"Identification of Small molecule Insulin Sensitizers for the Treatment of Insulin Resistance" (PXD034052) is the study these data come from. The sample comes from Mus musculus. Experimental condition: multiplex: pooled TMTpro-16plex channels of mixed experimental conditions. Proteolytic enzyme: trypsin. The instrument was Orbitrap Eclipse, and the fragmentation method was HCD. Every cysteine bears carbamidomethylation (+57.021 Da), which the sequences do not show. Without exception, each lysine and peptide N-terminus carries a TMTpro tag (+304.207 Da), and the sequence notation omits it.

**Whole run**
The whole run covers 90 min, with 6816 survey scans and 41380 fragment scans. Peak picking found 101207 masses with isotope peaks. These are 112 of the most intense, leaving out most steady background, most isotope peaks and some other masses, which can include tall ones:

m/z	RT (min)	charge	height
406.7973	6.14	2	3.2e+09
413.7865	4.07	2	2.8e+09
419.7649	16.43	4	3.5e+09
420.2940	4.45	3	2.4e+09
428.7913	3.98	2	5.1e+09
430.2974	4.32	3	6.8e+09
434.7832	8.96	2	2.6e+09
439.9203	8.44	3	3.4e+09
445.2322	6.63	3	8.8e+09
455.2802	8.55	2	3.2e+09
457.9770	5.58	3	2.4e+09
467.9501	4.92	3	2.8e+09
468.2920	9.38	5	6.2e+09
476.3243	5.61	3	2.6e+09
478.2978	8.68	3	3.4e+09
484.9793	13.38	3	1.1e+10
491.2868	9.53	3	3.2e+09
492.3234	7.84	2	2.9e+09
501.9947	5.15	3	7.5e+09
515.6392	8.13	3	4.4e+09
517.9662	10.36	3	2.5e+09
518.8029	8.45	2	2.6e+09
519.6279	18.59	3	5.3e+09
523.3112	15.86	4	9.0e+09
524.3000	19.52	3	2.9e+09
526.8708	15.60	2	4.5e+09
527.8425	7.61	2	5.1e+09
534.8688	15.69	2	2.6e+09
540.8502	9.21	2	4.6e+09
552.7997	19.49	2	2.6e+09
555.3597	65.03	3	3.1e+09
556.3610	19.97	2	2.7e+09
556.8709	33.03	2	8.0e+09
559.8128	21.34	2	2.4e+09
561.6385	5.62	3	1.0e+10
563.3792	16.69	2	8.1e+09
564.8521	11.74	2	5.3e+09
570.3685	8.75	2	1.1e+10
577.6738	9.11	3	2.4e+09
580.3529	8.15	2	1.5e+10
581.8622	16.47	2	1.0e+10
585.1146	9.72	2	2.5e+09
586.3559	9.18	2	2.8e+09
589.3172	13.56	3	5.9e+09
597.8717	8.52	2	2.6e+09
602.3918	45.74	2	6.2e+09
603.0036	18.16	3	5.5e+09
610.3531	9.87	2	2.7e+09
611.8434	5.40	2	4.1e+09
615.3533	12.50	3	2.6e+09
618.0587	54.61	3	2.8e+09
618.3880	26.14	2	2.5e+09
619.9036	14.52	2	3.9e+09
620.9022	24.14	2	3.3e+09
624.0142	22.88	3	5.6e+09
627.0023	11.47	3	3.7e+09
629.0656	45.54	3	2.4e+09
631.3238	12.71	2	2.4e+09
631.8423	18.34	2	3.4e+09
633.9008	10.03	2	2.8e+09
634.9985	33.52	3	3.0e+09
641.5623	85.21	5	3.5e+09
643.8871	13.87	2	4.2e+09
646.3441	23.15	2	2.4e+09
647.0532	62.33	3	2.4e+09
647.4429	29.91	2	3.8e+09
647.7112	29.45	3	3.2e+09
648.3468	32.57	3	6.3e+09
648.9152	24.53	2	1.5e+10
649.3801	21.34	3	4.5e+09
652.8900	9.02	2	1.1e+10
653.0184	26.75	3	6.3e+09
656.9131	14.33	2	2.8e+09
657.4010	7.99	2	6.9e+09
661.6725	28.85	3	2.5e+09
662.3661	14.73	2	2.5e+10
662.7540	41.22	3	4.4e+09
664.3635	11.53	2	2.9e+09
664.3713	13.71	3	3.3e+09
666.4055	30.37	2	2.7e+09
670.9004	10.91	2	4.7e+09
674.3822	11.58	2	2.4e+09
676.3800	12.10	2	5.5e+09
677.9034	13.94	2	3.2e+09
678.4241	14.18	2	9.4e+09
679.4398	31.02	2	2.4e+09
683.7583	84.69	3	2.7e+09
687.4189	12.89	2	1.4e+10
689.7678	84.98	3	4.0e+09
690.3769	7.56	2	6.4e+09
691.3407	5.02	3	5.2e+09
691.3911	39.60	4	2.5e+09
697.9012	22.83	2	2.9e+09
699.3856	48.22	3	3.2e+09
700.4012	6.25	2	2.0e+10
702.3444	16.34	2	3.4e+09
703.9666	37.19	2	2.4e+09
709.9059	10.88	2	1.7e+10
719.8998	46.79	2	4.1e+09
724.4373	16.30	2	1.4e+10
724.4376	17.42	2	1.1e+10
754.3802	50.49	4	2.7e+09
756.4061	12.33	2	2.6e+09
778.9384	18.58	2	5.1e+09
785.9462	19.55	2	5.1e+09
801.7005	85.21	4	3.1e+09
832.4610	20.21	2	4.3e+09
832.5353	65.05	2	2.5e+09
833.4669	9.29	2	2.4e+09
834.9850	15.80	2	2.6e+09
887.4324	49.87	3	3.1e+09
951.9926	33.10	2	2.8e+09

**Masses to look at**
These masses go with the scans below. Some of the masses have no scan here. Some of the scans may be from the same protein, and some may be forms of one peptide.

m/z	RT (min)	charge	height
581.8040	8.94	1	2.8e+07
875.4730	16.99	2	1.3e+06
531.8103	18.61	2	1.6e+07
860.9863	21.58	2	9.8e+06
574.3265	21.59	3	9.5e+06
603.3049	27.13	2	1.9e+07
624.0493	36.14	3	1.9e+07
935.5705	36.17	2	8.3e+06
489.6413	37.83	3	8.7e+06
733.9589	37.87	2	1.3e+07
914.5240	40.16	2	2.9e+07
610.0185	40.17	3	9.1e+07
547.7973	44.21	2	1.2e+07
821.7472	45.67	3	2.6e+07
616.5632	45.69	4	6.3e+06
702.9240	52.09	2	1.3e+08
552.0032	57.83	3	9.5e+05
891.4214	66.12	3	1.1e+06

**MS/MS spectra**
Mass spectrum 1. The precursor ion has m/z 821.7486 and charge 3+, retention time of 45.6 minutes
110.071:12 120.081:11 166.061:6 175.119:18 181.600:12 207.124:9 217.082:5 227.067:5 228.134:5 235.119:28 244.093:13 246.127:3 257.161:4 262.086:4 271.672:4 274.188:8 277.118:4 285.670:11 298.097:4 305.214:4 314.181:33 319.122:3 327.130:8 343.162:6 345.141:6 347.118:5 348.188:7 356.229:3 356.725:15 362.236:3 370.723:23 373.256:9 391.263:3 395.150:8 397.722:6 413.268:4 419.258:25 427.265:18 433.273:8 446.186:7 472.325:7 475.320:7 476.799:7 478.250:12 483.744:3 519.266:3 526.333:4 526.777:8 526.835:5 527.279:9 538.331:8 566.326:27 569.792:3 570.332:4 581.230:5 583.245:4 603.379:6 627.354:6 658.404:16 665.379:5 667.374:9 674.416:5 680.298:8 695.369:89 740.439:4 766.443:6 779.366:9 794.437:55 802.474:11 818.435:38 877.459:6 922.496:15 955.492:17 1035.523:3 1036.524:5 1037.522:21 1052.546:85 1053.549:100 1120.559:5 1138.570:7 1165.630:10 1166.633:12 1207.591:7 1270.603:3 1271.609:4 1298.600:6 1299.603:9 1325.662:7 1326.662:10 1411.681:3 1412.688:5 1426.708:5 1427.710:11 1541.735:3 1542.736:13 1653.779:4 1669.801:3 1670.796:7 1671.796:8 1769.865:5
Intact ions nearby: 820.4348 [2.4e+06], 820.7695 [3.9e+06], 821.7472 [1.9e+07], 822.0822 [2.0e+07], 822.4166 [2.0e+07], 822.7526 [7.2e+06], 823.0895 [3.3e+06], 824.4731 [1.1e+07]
Peptide candidates:
* NFEVQDTCLPHCWVVVR 0.99
Ions assigned: {"110.07": "imm(H)", "120.08": "imm(F)", "175.12": "y1", "207.12": "internal PH-28", "217.08": "internal DT", "228.13": "internal VQ", "235.12": "internal PH", "244.09": "internal QD", "257.16": "y2-17", "262.09": "internal TC", "274.19": "y2", "277.12": "internal FE", "298.10": "internal HC", "305.21": "cleaved tag", "319.12": "internal CW-28", "327.13": "internal QDT-18", "343.16": "internal VQD", "345.14": "internal QDT", "347.12": "internal CW", "356.23": "y3-17", "373.26": "y3", "391.26": "a1", "395.15": "internal PHC", "419.26": "b1", "446.19": "internal CWV", "472.33": "y4", "478.25": "y7^2", "526.78": "y8^2", "527.28": "y8^2 iso1", "538.33": "a2", "566.33": "b2", "581.23": "internal PHCW", "583.25": "internal HCWV", "658.40": "y5", "667.37": "a3", "680.30": "internal PHCWV", "695.37": "b3", "766.44": "a4", "779.37": "internal PHCWVV", "794.44": "b4", "818.44": "y6", "922.50": "b5", "955.49": "y7", "1035.52": "y8-17", "1037.52": "b6", "1052.55": "y8", "1053.55": "y8 iso1", "1120.56": "b7-18", "1138.57": "b7", "1165.63": "y9", "1166.63": "y9 iso1", "1270.60": "a8", "1271.61": "a8 iso1", "1298.60": "b8", "1325.66": "y10", "1326.66": "y10 iso1", "1411.68": "b9", "1412.69": "b9 iso1", "1426.71": "y11", "1541.74": "y12", "1669.80": "y13"}

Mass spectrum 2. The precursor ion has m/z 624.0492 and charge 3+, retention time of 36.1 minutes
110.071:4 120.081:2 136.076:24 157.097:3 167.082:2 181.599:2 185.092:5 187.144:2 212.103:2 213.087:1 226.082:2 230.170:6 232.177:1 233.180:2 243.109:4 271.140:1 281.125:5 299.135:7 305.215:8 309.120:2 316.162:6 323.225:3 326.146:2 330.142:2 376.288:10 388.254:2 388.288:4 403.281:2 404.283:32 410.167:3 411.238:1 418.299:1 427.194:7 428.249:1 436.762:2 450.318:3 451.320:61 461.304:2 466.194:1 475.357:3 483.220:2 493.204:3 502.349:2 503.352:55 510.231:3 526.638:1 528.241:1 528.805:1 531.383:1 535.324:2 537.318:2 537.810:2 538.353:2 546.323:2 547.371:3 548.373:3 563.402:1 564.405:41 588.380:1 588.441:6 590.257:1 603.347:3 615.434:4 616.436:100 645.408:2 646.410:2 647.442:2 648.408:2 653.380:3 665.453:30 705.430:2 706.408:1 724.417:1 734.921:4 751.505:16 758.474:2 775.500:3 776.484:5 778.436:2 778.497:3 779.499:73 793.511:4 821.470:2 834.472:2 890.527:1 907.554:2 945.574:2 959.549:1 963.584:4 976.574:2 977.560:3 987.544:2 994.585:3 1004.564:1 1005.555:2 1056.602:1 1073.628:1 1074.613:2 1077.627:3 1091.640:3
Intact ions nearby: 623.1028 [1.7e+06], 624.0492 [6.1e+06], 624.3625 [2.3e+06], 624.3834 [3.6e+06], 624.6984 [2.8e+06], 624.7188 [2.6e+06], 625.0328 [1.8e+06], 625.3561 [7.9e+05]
Peptide candidates:
* VVLYPSNQTLK 0.99
Ions assigned: {"136.08": "imm(Y)", "157.10": "internal PS-28", "167.08": "internal PS-18", "185.09": "internal PS", "243.11": "internal NQ", "281.13": "internal PSN-18", "299.14": "internal PSN", "305.22": "cleaved tag", "330.14": "internal SNQ", "376.29": "a1", "388.25": "y4-18^2", "404.28": "b1", "427.19": "internal PSNQ", "451.32": "y1", "475.36": "a2", "503.35": "b2", "528.24": "internal PSNQT", "537.32": "y7-18^2", "537.81": "y7-17^2", "546.32": "y7^2", "564.41": "y2", "588.44": "a3", "616.44": "b3", "647.44": "y3-18", "665.45": "y3", "751.51": "a4", "775.50": "y4-18", "776.48": "y4-17", "779.50": "b4", "793.51": "y4", "890.53": "y5-17", "907.55": "y5", "945.57": "b6-18", "963.58": "b6", "976.57": "y6-18", "977.56": "y6-17", "994.59": "y6", "1073.63": "y7-18", "1074.61": "y7-17", "1077.63": "b7", "1091.64": "y7"}

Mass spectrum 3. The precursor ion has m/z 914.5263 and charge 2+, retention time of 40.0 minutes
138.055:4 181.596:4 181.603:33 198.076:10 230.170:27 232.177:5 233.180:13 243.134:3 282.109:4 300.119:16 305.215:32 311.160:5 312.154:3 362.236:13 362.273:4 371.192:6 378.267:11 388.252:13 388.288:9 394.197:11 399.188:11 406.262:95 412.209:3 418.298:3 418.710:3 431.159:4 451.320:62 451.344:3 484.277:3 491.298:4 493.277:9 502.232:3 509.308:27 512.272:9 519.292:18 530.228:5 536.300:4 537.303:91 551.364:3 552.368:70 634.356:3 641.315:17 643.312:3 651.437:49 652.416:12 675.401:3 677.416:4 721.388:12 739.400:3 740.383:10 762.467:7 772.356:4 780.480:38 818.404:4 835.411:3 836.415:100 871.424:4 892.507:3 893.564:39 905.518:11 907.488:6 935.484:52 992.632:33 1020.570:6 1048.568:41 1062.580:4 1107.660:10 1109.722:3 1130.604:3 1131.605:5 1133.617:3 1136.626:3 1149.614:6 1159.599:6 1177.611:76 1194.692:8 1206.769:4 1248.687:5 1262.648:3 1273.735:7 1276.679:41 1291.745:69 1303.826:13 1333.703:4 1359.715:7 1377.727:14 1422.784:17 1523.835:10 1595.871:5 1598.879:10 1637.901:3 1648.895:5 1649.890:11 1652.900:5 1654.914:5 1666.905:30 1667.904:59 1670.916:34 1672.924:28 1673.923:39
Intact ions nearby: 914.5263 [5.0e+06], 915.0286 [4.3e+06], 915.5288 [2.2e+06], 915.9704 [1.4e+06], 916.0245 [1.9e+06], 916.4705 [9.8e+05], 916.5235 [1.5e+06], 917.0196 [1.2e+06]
Peptide candidates:
* TMPSDVLEVTK 0.99
Ions assigned: {"243.13": "internal LE", "282.11": "internal PSD-18", "300.12": "internal PSD", "305.22": "cleaved tag", "378.27": "a1", "399.19": "internal PSDV", "406.26": "b1", "431.16": "internal MPSD", "451.32": "y1", "509.31": "a2", "512.27": "internal PSDVL", "519.29": "b2-18", "537.30": "b2", "552.37": "y2", "634.36": "b3", "641.32": "internal PSDVLE", "651.44": "y3", "721.39": "b4", "762.47": "y4-18", "780.48": "y4", "818.40": "b5-18", "836.42": "b5", "893.56": "y5", "905.52": "precursor-18^2", "907.49": "a6", "935.48": "b6", "992.63": "y6", "1020.57": "a7", "1048.57": "b7", "1107.66": "y7", "1149.61": "a8", "1159.60": "b8-18", "1177.61": "b8", "1194.69": "y8", "1248.69": "a9", "1273.74": "y9-18", "1276.68": "b9", "1291.75": "y9", "1359.72": "b10-18", "1377.73": "b10", "1422.78": "y10"}

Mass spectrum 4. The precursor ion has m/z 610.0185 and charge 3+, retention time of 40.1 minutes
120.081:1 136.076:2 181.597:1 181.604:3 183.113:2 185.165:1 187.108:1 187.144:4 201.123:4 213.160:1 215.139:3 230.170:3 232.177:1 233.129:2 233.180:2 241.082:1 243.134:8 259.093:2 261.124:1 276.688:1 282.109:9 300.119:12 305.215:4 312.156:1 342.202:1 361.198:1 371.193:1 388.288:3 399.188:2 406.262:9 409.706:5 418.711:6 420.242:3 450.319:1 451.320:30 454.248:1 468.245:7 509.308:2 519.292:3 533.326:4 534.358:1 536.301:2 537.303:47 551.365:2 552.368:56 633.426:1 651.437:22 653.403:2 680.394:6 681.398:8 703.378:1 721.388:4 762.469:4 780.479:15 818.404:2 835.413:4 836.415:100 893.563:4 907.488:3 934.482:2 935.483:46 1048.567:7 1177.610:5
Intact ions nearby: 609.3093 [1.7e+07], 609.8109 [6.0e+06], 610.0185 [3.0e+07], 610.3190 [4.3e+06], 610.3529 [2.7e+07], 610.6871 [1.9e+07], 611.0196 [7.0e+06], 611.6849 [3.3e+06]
The same neutral mass as scan 3, in a different charge state and at about the same time. Recurring here: scan 3's b6, b7, b8, y1, y2, y3, y4 and y5.
Peptide candidates:
* TMPSDVLEVTK 0.99
Ions assigned: {"183.11": "internal VT-18", "185.17": "internal VL-28", "201.12": "internal VT", "213.16": "internal VL", "215.14": "internal LE-28", "243.13": "internal LE", "276.69": "y2^2", "282.11": "internal PSD-18", "300.12": "internal PSD", "305.22": "cleaved tag", "342.20": "internal VLE", "399.19": "internal PSDV", "406.26": "b1", "451.32": "y1", "509.31": "a2", "519.29": "b2-18", "534.36": "y2-18", "537.30": "b2", "552.37": "y2", "633.43": "y3-18", "651.44": "y3", "703.38": "b4-18", "721.39": "b4", "762.47": "y4-18", "780.48": "y4", "818.40": "b5-18", "836.42": "b5", "893.56": "y5", "907.49": "a6", "935.48": "b6", "1048.57": "b7", "1177.61": "b8"}

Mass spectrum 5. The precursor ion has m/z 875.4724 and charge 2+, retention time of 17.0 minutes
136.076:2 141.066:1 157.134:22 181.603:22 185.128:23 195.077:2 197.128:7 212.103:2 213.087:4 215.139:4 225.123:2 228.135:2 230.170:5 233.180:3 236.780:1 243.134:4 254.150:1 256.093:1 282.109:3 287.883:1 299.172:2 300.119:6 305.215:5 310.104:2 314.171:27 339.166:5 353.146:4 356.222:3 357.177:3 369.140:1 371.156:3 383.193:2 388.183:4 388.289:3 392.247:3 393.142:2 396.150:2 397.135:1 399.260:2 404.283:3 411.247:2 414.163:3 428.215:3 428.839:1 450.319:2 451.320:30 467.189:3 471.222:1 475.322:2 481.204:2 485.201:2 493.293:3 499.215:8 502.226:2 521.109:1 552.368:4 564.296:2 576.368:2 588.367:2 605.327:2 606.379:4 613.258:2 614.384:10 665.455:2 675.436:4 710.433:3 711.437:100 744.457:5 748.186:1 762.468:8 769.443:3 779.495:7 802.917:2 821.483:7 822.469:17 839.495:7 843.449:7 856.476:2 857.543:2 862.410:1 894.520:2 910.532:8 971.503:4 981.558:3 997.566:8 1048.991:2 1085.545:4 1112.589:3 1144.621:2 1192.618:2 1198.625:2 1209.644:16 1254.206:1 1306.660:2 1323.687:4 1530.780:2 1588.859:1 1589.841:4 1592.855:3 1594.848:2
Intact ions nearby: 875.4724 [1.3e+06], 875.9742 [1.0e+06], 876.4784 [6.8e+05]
Peptide candidates: not identified

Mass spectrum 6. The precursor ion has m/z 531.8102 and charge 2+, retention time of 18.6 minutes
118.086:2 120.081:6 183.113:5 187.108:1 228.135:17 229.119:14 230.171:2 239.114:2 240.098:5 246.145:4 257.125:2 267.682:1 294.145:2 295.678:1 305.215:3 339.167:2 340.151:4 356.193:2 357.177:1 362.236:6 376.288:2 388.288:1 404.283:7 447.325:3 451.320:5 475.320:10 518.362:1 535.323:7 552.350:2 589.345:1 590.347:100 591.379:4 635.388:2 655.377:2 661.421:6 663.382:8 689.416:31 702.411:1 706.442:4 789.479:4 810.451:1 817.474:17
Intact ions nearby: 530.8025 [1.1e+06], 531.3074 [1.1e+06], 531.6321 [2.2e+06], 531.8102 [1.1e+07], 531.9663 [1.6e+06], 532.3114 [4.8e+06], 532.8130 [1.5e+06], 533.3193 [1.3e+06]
Peptide candidates:
* GIDVQQV 0.99
Ions assigned: {"118.09": "y1", "228.14": "y2-18", "229.12": "y2-17", "246.15": "y2", "257.13": "internal QQ", "305.22": "cleaved tag", "356.19": "y3-18", "357.18": "y3-17", "362.24": "b1", "447.33": "a2", "475.32": "b2", "590.35": "b3", "661.42": "a4", "689.42": "b4", "789.48": "a5", "817.47": "b5"}

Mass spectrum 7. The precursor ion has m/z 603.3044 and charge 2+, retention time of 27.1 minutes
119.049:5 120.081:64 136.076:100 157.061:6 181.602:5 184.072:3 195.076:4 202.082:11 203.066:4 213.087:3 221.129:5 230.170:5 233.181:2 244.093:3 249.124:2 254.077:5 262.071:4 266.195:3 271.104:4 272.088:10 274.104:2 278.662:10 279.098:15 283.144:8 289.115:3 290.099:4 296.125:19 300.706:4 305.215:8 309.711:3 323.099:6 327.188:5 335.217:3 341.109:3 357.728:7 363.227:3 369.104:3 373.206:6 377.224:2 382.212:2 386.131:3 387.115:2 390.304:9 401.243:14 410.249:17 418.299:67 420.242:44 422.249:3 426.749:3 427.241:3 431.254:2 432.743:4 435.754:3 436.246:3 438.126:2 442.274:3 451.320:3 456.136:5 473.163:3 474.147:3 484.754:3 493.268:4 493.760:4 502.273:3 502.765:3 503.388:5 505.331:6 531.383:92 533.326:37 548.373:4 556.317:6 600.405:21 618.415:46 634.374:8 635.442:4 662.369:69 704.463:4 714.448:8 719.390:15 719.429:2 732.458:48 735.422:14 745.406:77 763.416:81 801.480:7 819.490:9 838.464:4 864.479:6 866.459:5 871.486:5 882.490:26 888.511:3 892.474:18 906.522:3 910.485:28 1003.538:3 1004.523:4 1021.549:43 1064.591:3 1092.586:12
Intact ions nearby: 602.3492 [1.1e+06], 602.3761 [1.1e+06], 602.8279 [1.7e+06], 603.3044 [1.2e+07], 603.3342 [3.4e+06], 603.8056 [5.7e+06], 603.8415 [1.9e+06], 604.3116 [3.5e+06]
Peptide candidates:
* DIETFYN 0.90
Ions assigned: {"120.08": "imm(F)", "136.08": "imm(Y)", "221.13": "internal TF-28", "249.12": "internal TF", "279.10": "y2-17", "296.13": "y2", "305.22": "cleaved tag", "420.24": "b1", "505.33": "a2", "533.33": "b2", "634.37": "a3", "662.37": "b3", "735.42": "a4", "745.41": "b4-18", "763.42": "b4", "882.49": "a5", "892.47": "b5-18", "910.49": "b5"}

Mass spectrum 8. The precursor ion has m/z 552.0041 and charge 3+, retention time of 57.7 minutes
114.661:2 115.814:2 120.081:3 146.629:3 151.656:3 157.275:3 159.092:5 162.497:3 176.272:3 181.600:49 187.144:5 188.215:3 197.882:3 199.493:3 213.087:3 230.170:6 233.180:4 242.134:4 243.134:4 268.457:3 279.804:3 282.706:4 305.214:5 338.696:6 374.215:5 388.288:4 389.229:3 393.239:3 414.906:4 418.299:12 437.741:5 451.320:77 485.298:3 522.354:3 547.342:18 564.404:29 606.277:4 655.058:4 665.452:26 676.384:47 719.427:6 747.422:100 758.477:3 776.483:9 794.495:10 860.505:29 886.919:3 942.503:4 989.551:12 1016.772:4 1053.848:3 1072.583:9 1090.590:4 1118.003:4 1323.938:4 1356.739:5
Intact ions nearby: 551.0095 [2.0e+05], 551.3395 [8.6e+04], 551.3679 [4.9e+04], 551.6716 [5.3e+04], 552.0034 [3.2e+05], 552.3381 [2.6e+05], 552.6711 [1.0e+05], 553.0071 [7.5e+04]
Peptide candidates:
* LEEALETLK 0.99
Ions assigned: {"243.13": "internal LE", "282.71": "y2^2", "305.21": "cleaved tag", "418.30": "b1", "451.32": "y1", "547.34": "b2", "564.40": "y2", "665.45": "y3", "676.38": "b3", "719.43": "a4", "747.42": "b4", "776.48": "y4-18", "794.50": "y4", "860.51": "b5", "989.55": "b6", "1072.58": "b7-18", "1090.59": "b7"}

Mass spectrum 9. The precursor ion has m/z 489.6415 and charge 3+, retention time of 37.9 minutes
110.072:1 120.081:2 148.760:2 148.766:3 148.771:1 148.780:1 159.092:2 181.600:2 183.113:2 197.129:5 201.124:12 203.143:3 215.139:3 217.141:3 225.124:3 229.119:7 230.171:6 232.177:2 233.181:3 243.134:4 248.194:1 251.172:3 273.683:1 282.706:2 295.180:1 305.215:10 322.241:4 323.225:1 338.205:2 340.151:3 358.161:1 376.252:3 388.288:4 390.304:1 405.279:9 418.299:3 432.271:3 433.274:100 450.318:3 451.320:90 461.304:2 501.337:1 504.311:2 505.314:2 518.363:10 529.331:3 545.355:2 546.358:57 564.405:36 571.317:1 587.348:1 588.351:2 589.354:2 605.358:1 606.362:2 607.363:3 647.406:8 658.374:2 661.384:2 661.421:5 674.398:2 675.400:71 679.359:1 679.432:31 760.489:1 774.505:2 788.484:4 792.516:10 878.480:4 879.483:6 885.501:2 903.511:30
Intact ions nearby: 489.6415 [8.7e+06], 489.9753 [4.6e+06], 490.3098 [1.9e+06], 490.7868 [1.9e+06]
Peptide candidates:
* QIELDLK 0.85
* QLEIDIK 0.15
The sequence fits with Ile and with Leu.
Ions assigned, taking the likeliest candidate: {"201.12": "internal LD-28", "215.14": "internal IE-28", "225.12": "internal IE-18", "229.12": "internal LD", "243.13": "internal IE", "282.71": "y2^2", "305.22": "cleaved tag", "340.15": "internal ELD-18", "358.16": "internal ELD", "405.28": "a1", "433.27": "b1", "451.32": "y1", "518.36": "a2", "529.33": "b2-17", "546.36": "b2", "564.41": "y2", "647.41": "a3", "658.37": "b3-17", "661.42": "y3-18", "675.40": "b3", "679.43": "y3", "760.49": "a4", "774.51": "y4-18", "788.48": "b4", "792.52": "y4", "885.50": "b5-18", "903.51": "b5"}

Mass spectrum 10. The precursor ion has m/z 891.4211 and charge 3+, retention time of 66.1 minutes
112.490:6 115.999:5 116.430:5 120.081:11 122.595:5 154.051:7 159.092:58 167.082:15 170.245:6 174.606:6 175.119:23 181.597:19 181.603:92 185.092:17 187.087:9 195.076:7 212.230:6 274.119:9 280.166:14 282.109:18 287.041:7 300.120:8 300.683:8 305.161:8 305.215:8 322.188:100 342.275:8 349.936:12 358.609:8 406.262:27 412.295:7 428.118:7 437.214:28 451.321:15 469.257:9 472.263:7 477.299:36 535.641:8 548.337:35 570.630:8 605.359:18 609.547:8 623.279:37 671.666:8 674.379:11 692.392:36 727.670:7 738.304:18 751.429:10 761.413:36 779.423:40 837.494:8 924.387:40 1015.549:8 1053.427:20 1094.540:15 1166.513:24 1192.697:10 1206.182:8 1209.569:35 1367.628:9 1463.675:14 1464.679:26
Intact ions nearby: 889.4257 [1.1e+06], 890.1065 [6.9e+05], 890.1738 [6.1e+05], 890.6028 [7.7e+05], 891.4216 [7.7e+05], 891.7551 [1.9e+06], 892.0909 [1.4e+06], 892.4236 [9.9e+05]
Peptide candidates:
* TAAGSSWEDPSLLEWDADDFR 0.99
Ions assigned: {"120.08": "imm(F)", "159.09": "imm(W)", "167.08": "internal PS-18", "175.12": "y1", "185.09": "internal PS", "274.12": "internal SW", "282.11": "internal DPS-18", "300.12": "internal DPS", "305.16": "y2-17", "305.22": "cleaved tag", "322.19": "y2", "406.26": "b1", "437.21": "y3", "477.30": "b2", "548.34": "b3", "605.36": "b4", "623.28": "y5", "674.38": "b5-18", "692.39": "b5", "738.30": "y6", "751.43": "a6", "761.41": "b6-18", "779.42": "b6", "924.39": "y7", "1053.43": "y8", "1094.54": "b8", "1166.51": "y9", "1209.57": "b9", "1463.68": "y12"}

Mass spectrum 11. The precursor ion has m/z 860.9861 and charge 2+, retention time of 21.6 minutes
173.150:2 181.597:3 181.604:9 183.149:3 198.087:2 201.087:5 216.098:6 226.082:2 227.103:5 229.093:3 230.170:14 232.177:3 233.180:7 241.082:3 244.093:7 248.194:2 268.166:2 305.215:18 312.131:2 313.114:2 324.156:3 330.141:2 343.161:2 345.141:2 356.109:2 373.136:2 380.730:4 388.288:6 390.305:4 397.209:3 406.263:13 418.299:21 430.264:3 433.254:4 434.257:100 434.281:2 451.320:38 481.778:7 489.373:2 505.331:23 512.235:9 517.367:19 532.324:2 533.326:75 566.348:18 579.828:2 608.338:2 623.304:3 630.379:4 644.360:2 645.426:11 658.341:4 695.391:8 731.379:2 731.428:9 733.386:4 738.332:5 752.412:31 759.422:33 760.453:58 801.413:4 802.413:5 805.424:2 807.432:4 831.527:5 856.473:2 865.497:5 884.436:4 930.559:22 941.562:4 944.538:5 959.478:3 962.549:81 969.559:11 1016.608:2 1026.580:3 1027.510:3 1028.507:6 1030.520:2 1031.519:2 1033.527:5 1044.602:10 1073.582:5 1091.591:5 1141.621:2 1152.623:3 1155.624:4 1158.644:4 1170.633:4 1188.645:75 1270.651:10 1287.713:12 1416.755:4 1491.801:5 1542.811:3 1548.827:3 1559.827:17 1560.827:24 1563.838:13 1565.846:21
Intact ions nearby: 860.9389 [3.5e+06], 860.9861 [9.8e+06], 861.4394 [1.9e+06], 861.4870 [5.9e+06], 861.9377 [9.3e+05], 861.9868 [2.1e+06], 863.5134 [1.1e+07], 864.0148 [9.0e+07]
Peptide candidates:
* EVPEPLGEDK 0.99
Ions assigned: {"227.10": "internal PE", "268.17": "internal PLG", "305.22": "cleaved tag", "324.16": "internal PEP", "397.21": "internal EPLG", "406.26": "a1", "433.25": "y5^2", "434.26": "b1", "451.32": "y1", "481.78": "y6^2", "505.33": "a2", "512.24": "internal PLGED", "533.33": "b2", "566.35": "y2", "623.30": "internal PEPLGE", "630.38": "b3", "644.36": "y9^2", "695.39": "y3", "731.43": "a4", "752.41": "y4", "759.42": "b4", "856.47": "b5", "865.50": "y5", "941.56": "a6", "944.54": "y6-18", "962.55": "y6", "969.56": "b6", "1026.58": "b7", "1073.58": "y7-18", "1091.59": "y7", "1155.62": "b8", "1170.63": "y8-18", "1188.65": "y8", "1270.65": "b9", "1287.71": "y9"}

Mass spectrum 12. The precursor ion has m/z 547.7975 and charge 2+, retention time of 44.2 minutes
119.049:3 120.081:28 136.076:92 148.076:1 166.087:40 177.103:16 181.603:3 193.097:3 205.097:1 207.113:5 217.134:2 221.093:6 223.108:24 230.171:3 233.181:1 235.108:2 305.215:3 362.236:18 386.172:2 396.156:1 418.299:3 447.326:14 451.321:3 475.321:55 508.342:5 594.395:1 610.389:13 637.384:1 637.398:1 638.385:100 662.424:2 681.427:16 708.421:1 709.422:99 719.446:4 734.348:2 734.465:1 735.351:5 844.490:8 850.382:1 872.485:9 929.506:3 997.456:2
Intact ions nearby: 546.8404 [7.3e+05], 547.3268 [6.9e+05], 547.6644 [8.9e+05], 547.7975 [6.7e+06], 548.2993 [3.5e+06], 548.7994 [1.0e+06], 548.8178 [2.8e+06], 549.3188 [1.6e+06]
Peptide candidates:
* GIYAYGF 0.99
Ions assigned: {"120.08": "imm(F)", "136.08": "imm(Y)", "148.08": "y1-18", "166.09": "y1", "193.10": "internal YG-28", "205.10": "y2-18", "207.11": "internal YA-28", "221.09": "internal YG", "223.11": "y2", "235.11": "internal YA", "305.22": "cleaved tag", "362.24": "b1", "386.17": "y3", "447.33": "a2", "475.32": "b2", "610.39": "a3", "638.39": "b3", "681.43": "a4", "709.42": "b4", "844.49": "a5", "872.49": "b5", "929.51": "b6"}

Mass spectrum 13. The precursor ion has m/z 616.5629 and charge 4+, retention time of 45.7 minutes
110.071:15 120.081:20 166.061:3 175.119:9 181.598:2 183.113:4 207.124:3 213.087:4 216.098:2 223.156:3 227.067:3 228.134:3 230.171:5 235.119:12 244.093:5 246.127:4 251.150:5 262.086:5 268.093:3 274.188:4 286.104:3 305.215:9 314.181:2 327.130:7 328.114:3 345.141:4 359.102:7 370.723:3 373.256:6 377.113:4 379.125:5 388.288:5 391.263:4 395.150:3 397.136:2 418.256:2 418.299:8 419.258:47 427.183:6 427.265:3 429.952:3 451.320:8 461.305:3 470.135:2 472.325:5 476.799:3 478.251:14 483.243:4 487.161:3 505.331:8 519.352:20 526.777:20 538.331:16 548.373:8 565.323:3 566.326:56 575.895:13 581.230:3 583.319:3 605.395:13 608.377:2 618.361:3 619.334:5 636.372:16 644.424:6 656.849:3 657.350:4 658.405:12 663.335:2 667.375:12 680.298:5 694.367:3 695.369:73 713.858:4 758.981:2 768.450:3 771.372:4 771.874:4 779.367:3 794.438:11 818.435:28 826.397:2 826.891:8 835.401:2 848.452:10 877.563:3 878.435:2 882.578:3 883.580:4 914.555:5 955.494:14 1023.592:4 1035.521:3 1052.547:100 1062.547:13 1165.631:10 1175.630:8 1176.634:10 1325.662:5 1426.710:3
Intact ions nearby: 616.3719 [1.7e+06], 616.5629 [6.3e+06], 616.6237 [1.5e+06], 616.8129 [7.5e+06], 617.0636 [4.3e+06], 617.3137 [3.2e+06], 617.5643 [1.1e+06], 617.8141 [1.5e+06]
Same neutral mass as scan 1, at another charge and at about the same time. The peaks in common include scan 1's y6, y7, y7^2, y8, y8^2, y9, y10 and y11.
Peptide candidates:
* NFEVQDTCLPHCWVVVR 0.99
Ions assigned: {"110.07": "imm(H)", "120.08": "imm(F)", "175.12": "y1", "207.12": "internal PH-28", "216.10": "internal QD-28", "228.13": "internal VQ", "235.12": "internal PH", "244.09": "internal QD", "262.09": "internal TC", "274.19": "y2", "305.22": "cleaved tag", "327.13": "internal QDT-18", "345.14": "internal QDT", "359.10": "internal DTC-18", "373.26": "y3", "377.11": "internal DTC", "391.26": "a1", "395.15": "internal PHC", "419.26": "b1", "472.33": "y4", "478.25": "y7^2", "526.78": "y8^2", "538.33": "a2", "566.33": "b2", "581.23": "internal PHCW", "583.32": "y9^2", "658.41": "y5", "663.34": "y10^2", "667.38": "a3", "680.30": "internal PHCWV", "695.37": "b3", "713.86": "y11^2", "771.37": "y12^2", "771.87": "y12^2 iso1", "779.37": "internal PHCWVV", "794.44": "b4", "818.44": "y6", "826.40": "y13-18^2", "826.89": "y13-17^2", "835.40": "y13^2", "955.49": "y7", "1035.52": "y8-17", "1052.55": "y8", "1165.63": "y9", "1325.66": "y10", "1426.71": "y11"}

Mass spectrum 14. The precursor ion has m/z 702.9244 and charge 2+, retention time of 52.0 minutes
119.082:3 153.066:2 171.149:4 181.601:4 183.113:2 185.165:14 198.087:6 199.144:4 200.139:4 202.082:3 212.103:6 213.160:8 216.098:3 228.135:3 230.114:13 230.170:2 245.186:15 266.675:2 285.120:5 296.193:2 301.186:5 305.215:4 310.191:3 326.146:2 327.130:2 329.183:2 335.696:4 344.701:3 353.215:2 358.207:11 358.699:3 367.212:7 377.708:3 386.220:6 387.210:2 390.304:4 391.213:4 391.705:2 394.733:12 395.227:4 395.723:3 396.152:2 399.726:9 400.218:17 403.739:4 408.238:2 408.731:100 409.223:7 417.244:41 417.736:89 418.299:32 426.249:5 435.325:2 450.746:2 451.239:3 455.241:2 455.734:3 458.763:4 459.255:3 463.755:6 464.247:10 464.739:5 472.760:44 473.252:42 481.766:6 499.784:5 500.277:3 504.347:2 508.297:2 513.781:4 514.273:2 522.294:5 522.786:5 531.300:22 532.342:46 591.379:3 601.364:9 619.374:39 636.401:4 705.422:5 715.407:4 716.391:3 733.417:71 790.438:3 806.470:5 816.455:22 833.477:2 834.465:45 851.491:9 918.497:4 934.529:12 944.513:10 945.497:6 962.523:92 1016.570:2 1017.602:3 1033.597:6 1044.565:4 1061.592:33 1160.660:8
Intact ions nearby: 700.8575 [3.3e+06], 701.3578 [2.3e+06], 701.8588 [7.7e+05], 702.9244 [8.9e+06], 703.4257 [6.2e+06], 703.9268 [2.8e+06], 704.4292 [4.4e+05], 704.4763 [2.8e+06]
Peptide candidates:
* LNSNTQVVLL 0.99
Ions assigned: {"245.19": "y2", "305.22": "cleaved tag", "329.18": "internal TQV", "390.30": "a1", "418.30": "b1", "504.35": "a2", "532.34": "b2", "591.38": "a3", "601.36": "b3-18", "619.37": "b3", "705.42": "a4", "715.41": "b4-18", "716.39": "b4-17", "733.42": "b4", "806.47": "a5", "816.46": "b5-18", "834.47": "b5", "934.53": "a6", "944.51": "b6-18", "945.50": "b6-17", "962.52": "b6", "1033.60": "a7", "1044.57": "b7-17", "1061.59": "b7", "1160.66": "b8"}

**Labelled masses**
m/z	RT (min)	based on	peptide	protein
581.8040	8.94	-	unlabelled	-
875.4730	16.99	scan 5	unlabelled	-
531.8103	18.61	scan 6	GIDVQQV	Eif4a1 (or a close relative)
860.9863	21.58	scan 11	EVPEPLGEDK	Rbm42
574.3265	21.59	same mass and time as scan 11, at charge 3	EVPEPLGEDK	Rbm42
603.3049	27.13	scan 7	DIETFYN	Eif4a1 (or a close relative)
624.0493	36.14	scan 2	VVLYPSNQTLK	Thg1l
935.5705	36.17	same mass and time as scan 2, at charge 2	VVLYPSNQTLK	Thg1l
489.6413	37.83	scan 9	QIELDLK	Eif4a1 (or a close relative)
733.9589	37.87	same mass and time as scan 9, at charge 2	QIELDLK	Eif4a1 (or a close relative)
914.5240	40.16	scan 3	TMPSDVLEVTK	Eif4a1
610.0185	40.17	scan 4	TMPSDVLEVTK	Eif4a1
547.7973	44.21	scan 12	GIYAYGF	Eif4a1 (or a close relative)
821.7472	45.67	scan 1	NFEVQDTCLPHCWVVVR	Thg1l
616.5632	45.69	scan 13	NFEVQDTCLPHCWVVVR	Thg1l
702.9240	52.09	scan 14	LNSNTQVVLL	Eif4a1
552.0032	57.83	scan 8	LEEALETLK	Bicd2 (or a close relative)
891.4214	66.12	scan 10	TAAGSSWEDPSLLEWDADDFR	Rbm42

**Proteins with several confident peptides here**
- Scans 1, 2 and 13: 2 peptides of Probable tRNA(His) guanylyltransferase (Thg1l, Q9CY52). These scans cover residues 40-56 and 160-170 of its 298 residues.
- Scans 3, 4, 6, 7, 9, 12 and 14: 6 peptides of Eukaryotic initiation factor 4A-I (Eif4a1, P60843). These scans cover residues 46-52, 93-99, 203-212, 215-225, 335-341 and 386-392 of its 406 residues. 4 of the peptides could also come from a close relative.
- Scans 10 and 11: 2 peptides of RNA-binding protein 42 (Rbm42, Q91V81). These scans cover residues 337-346 and 360-380 of its 478 residues.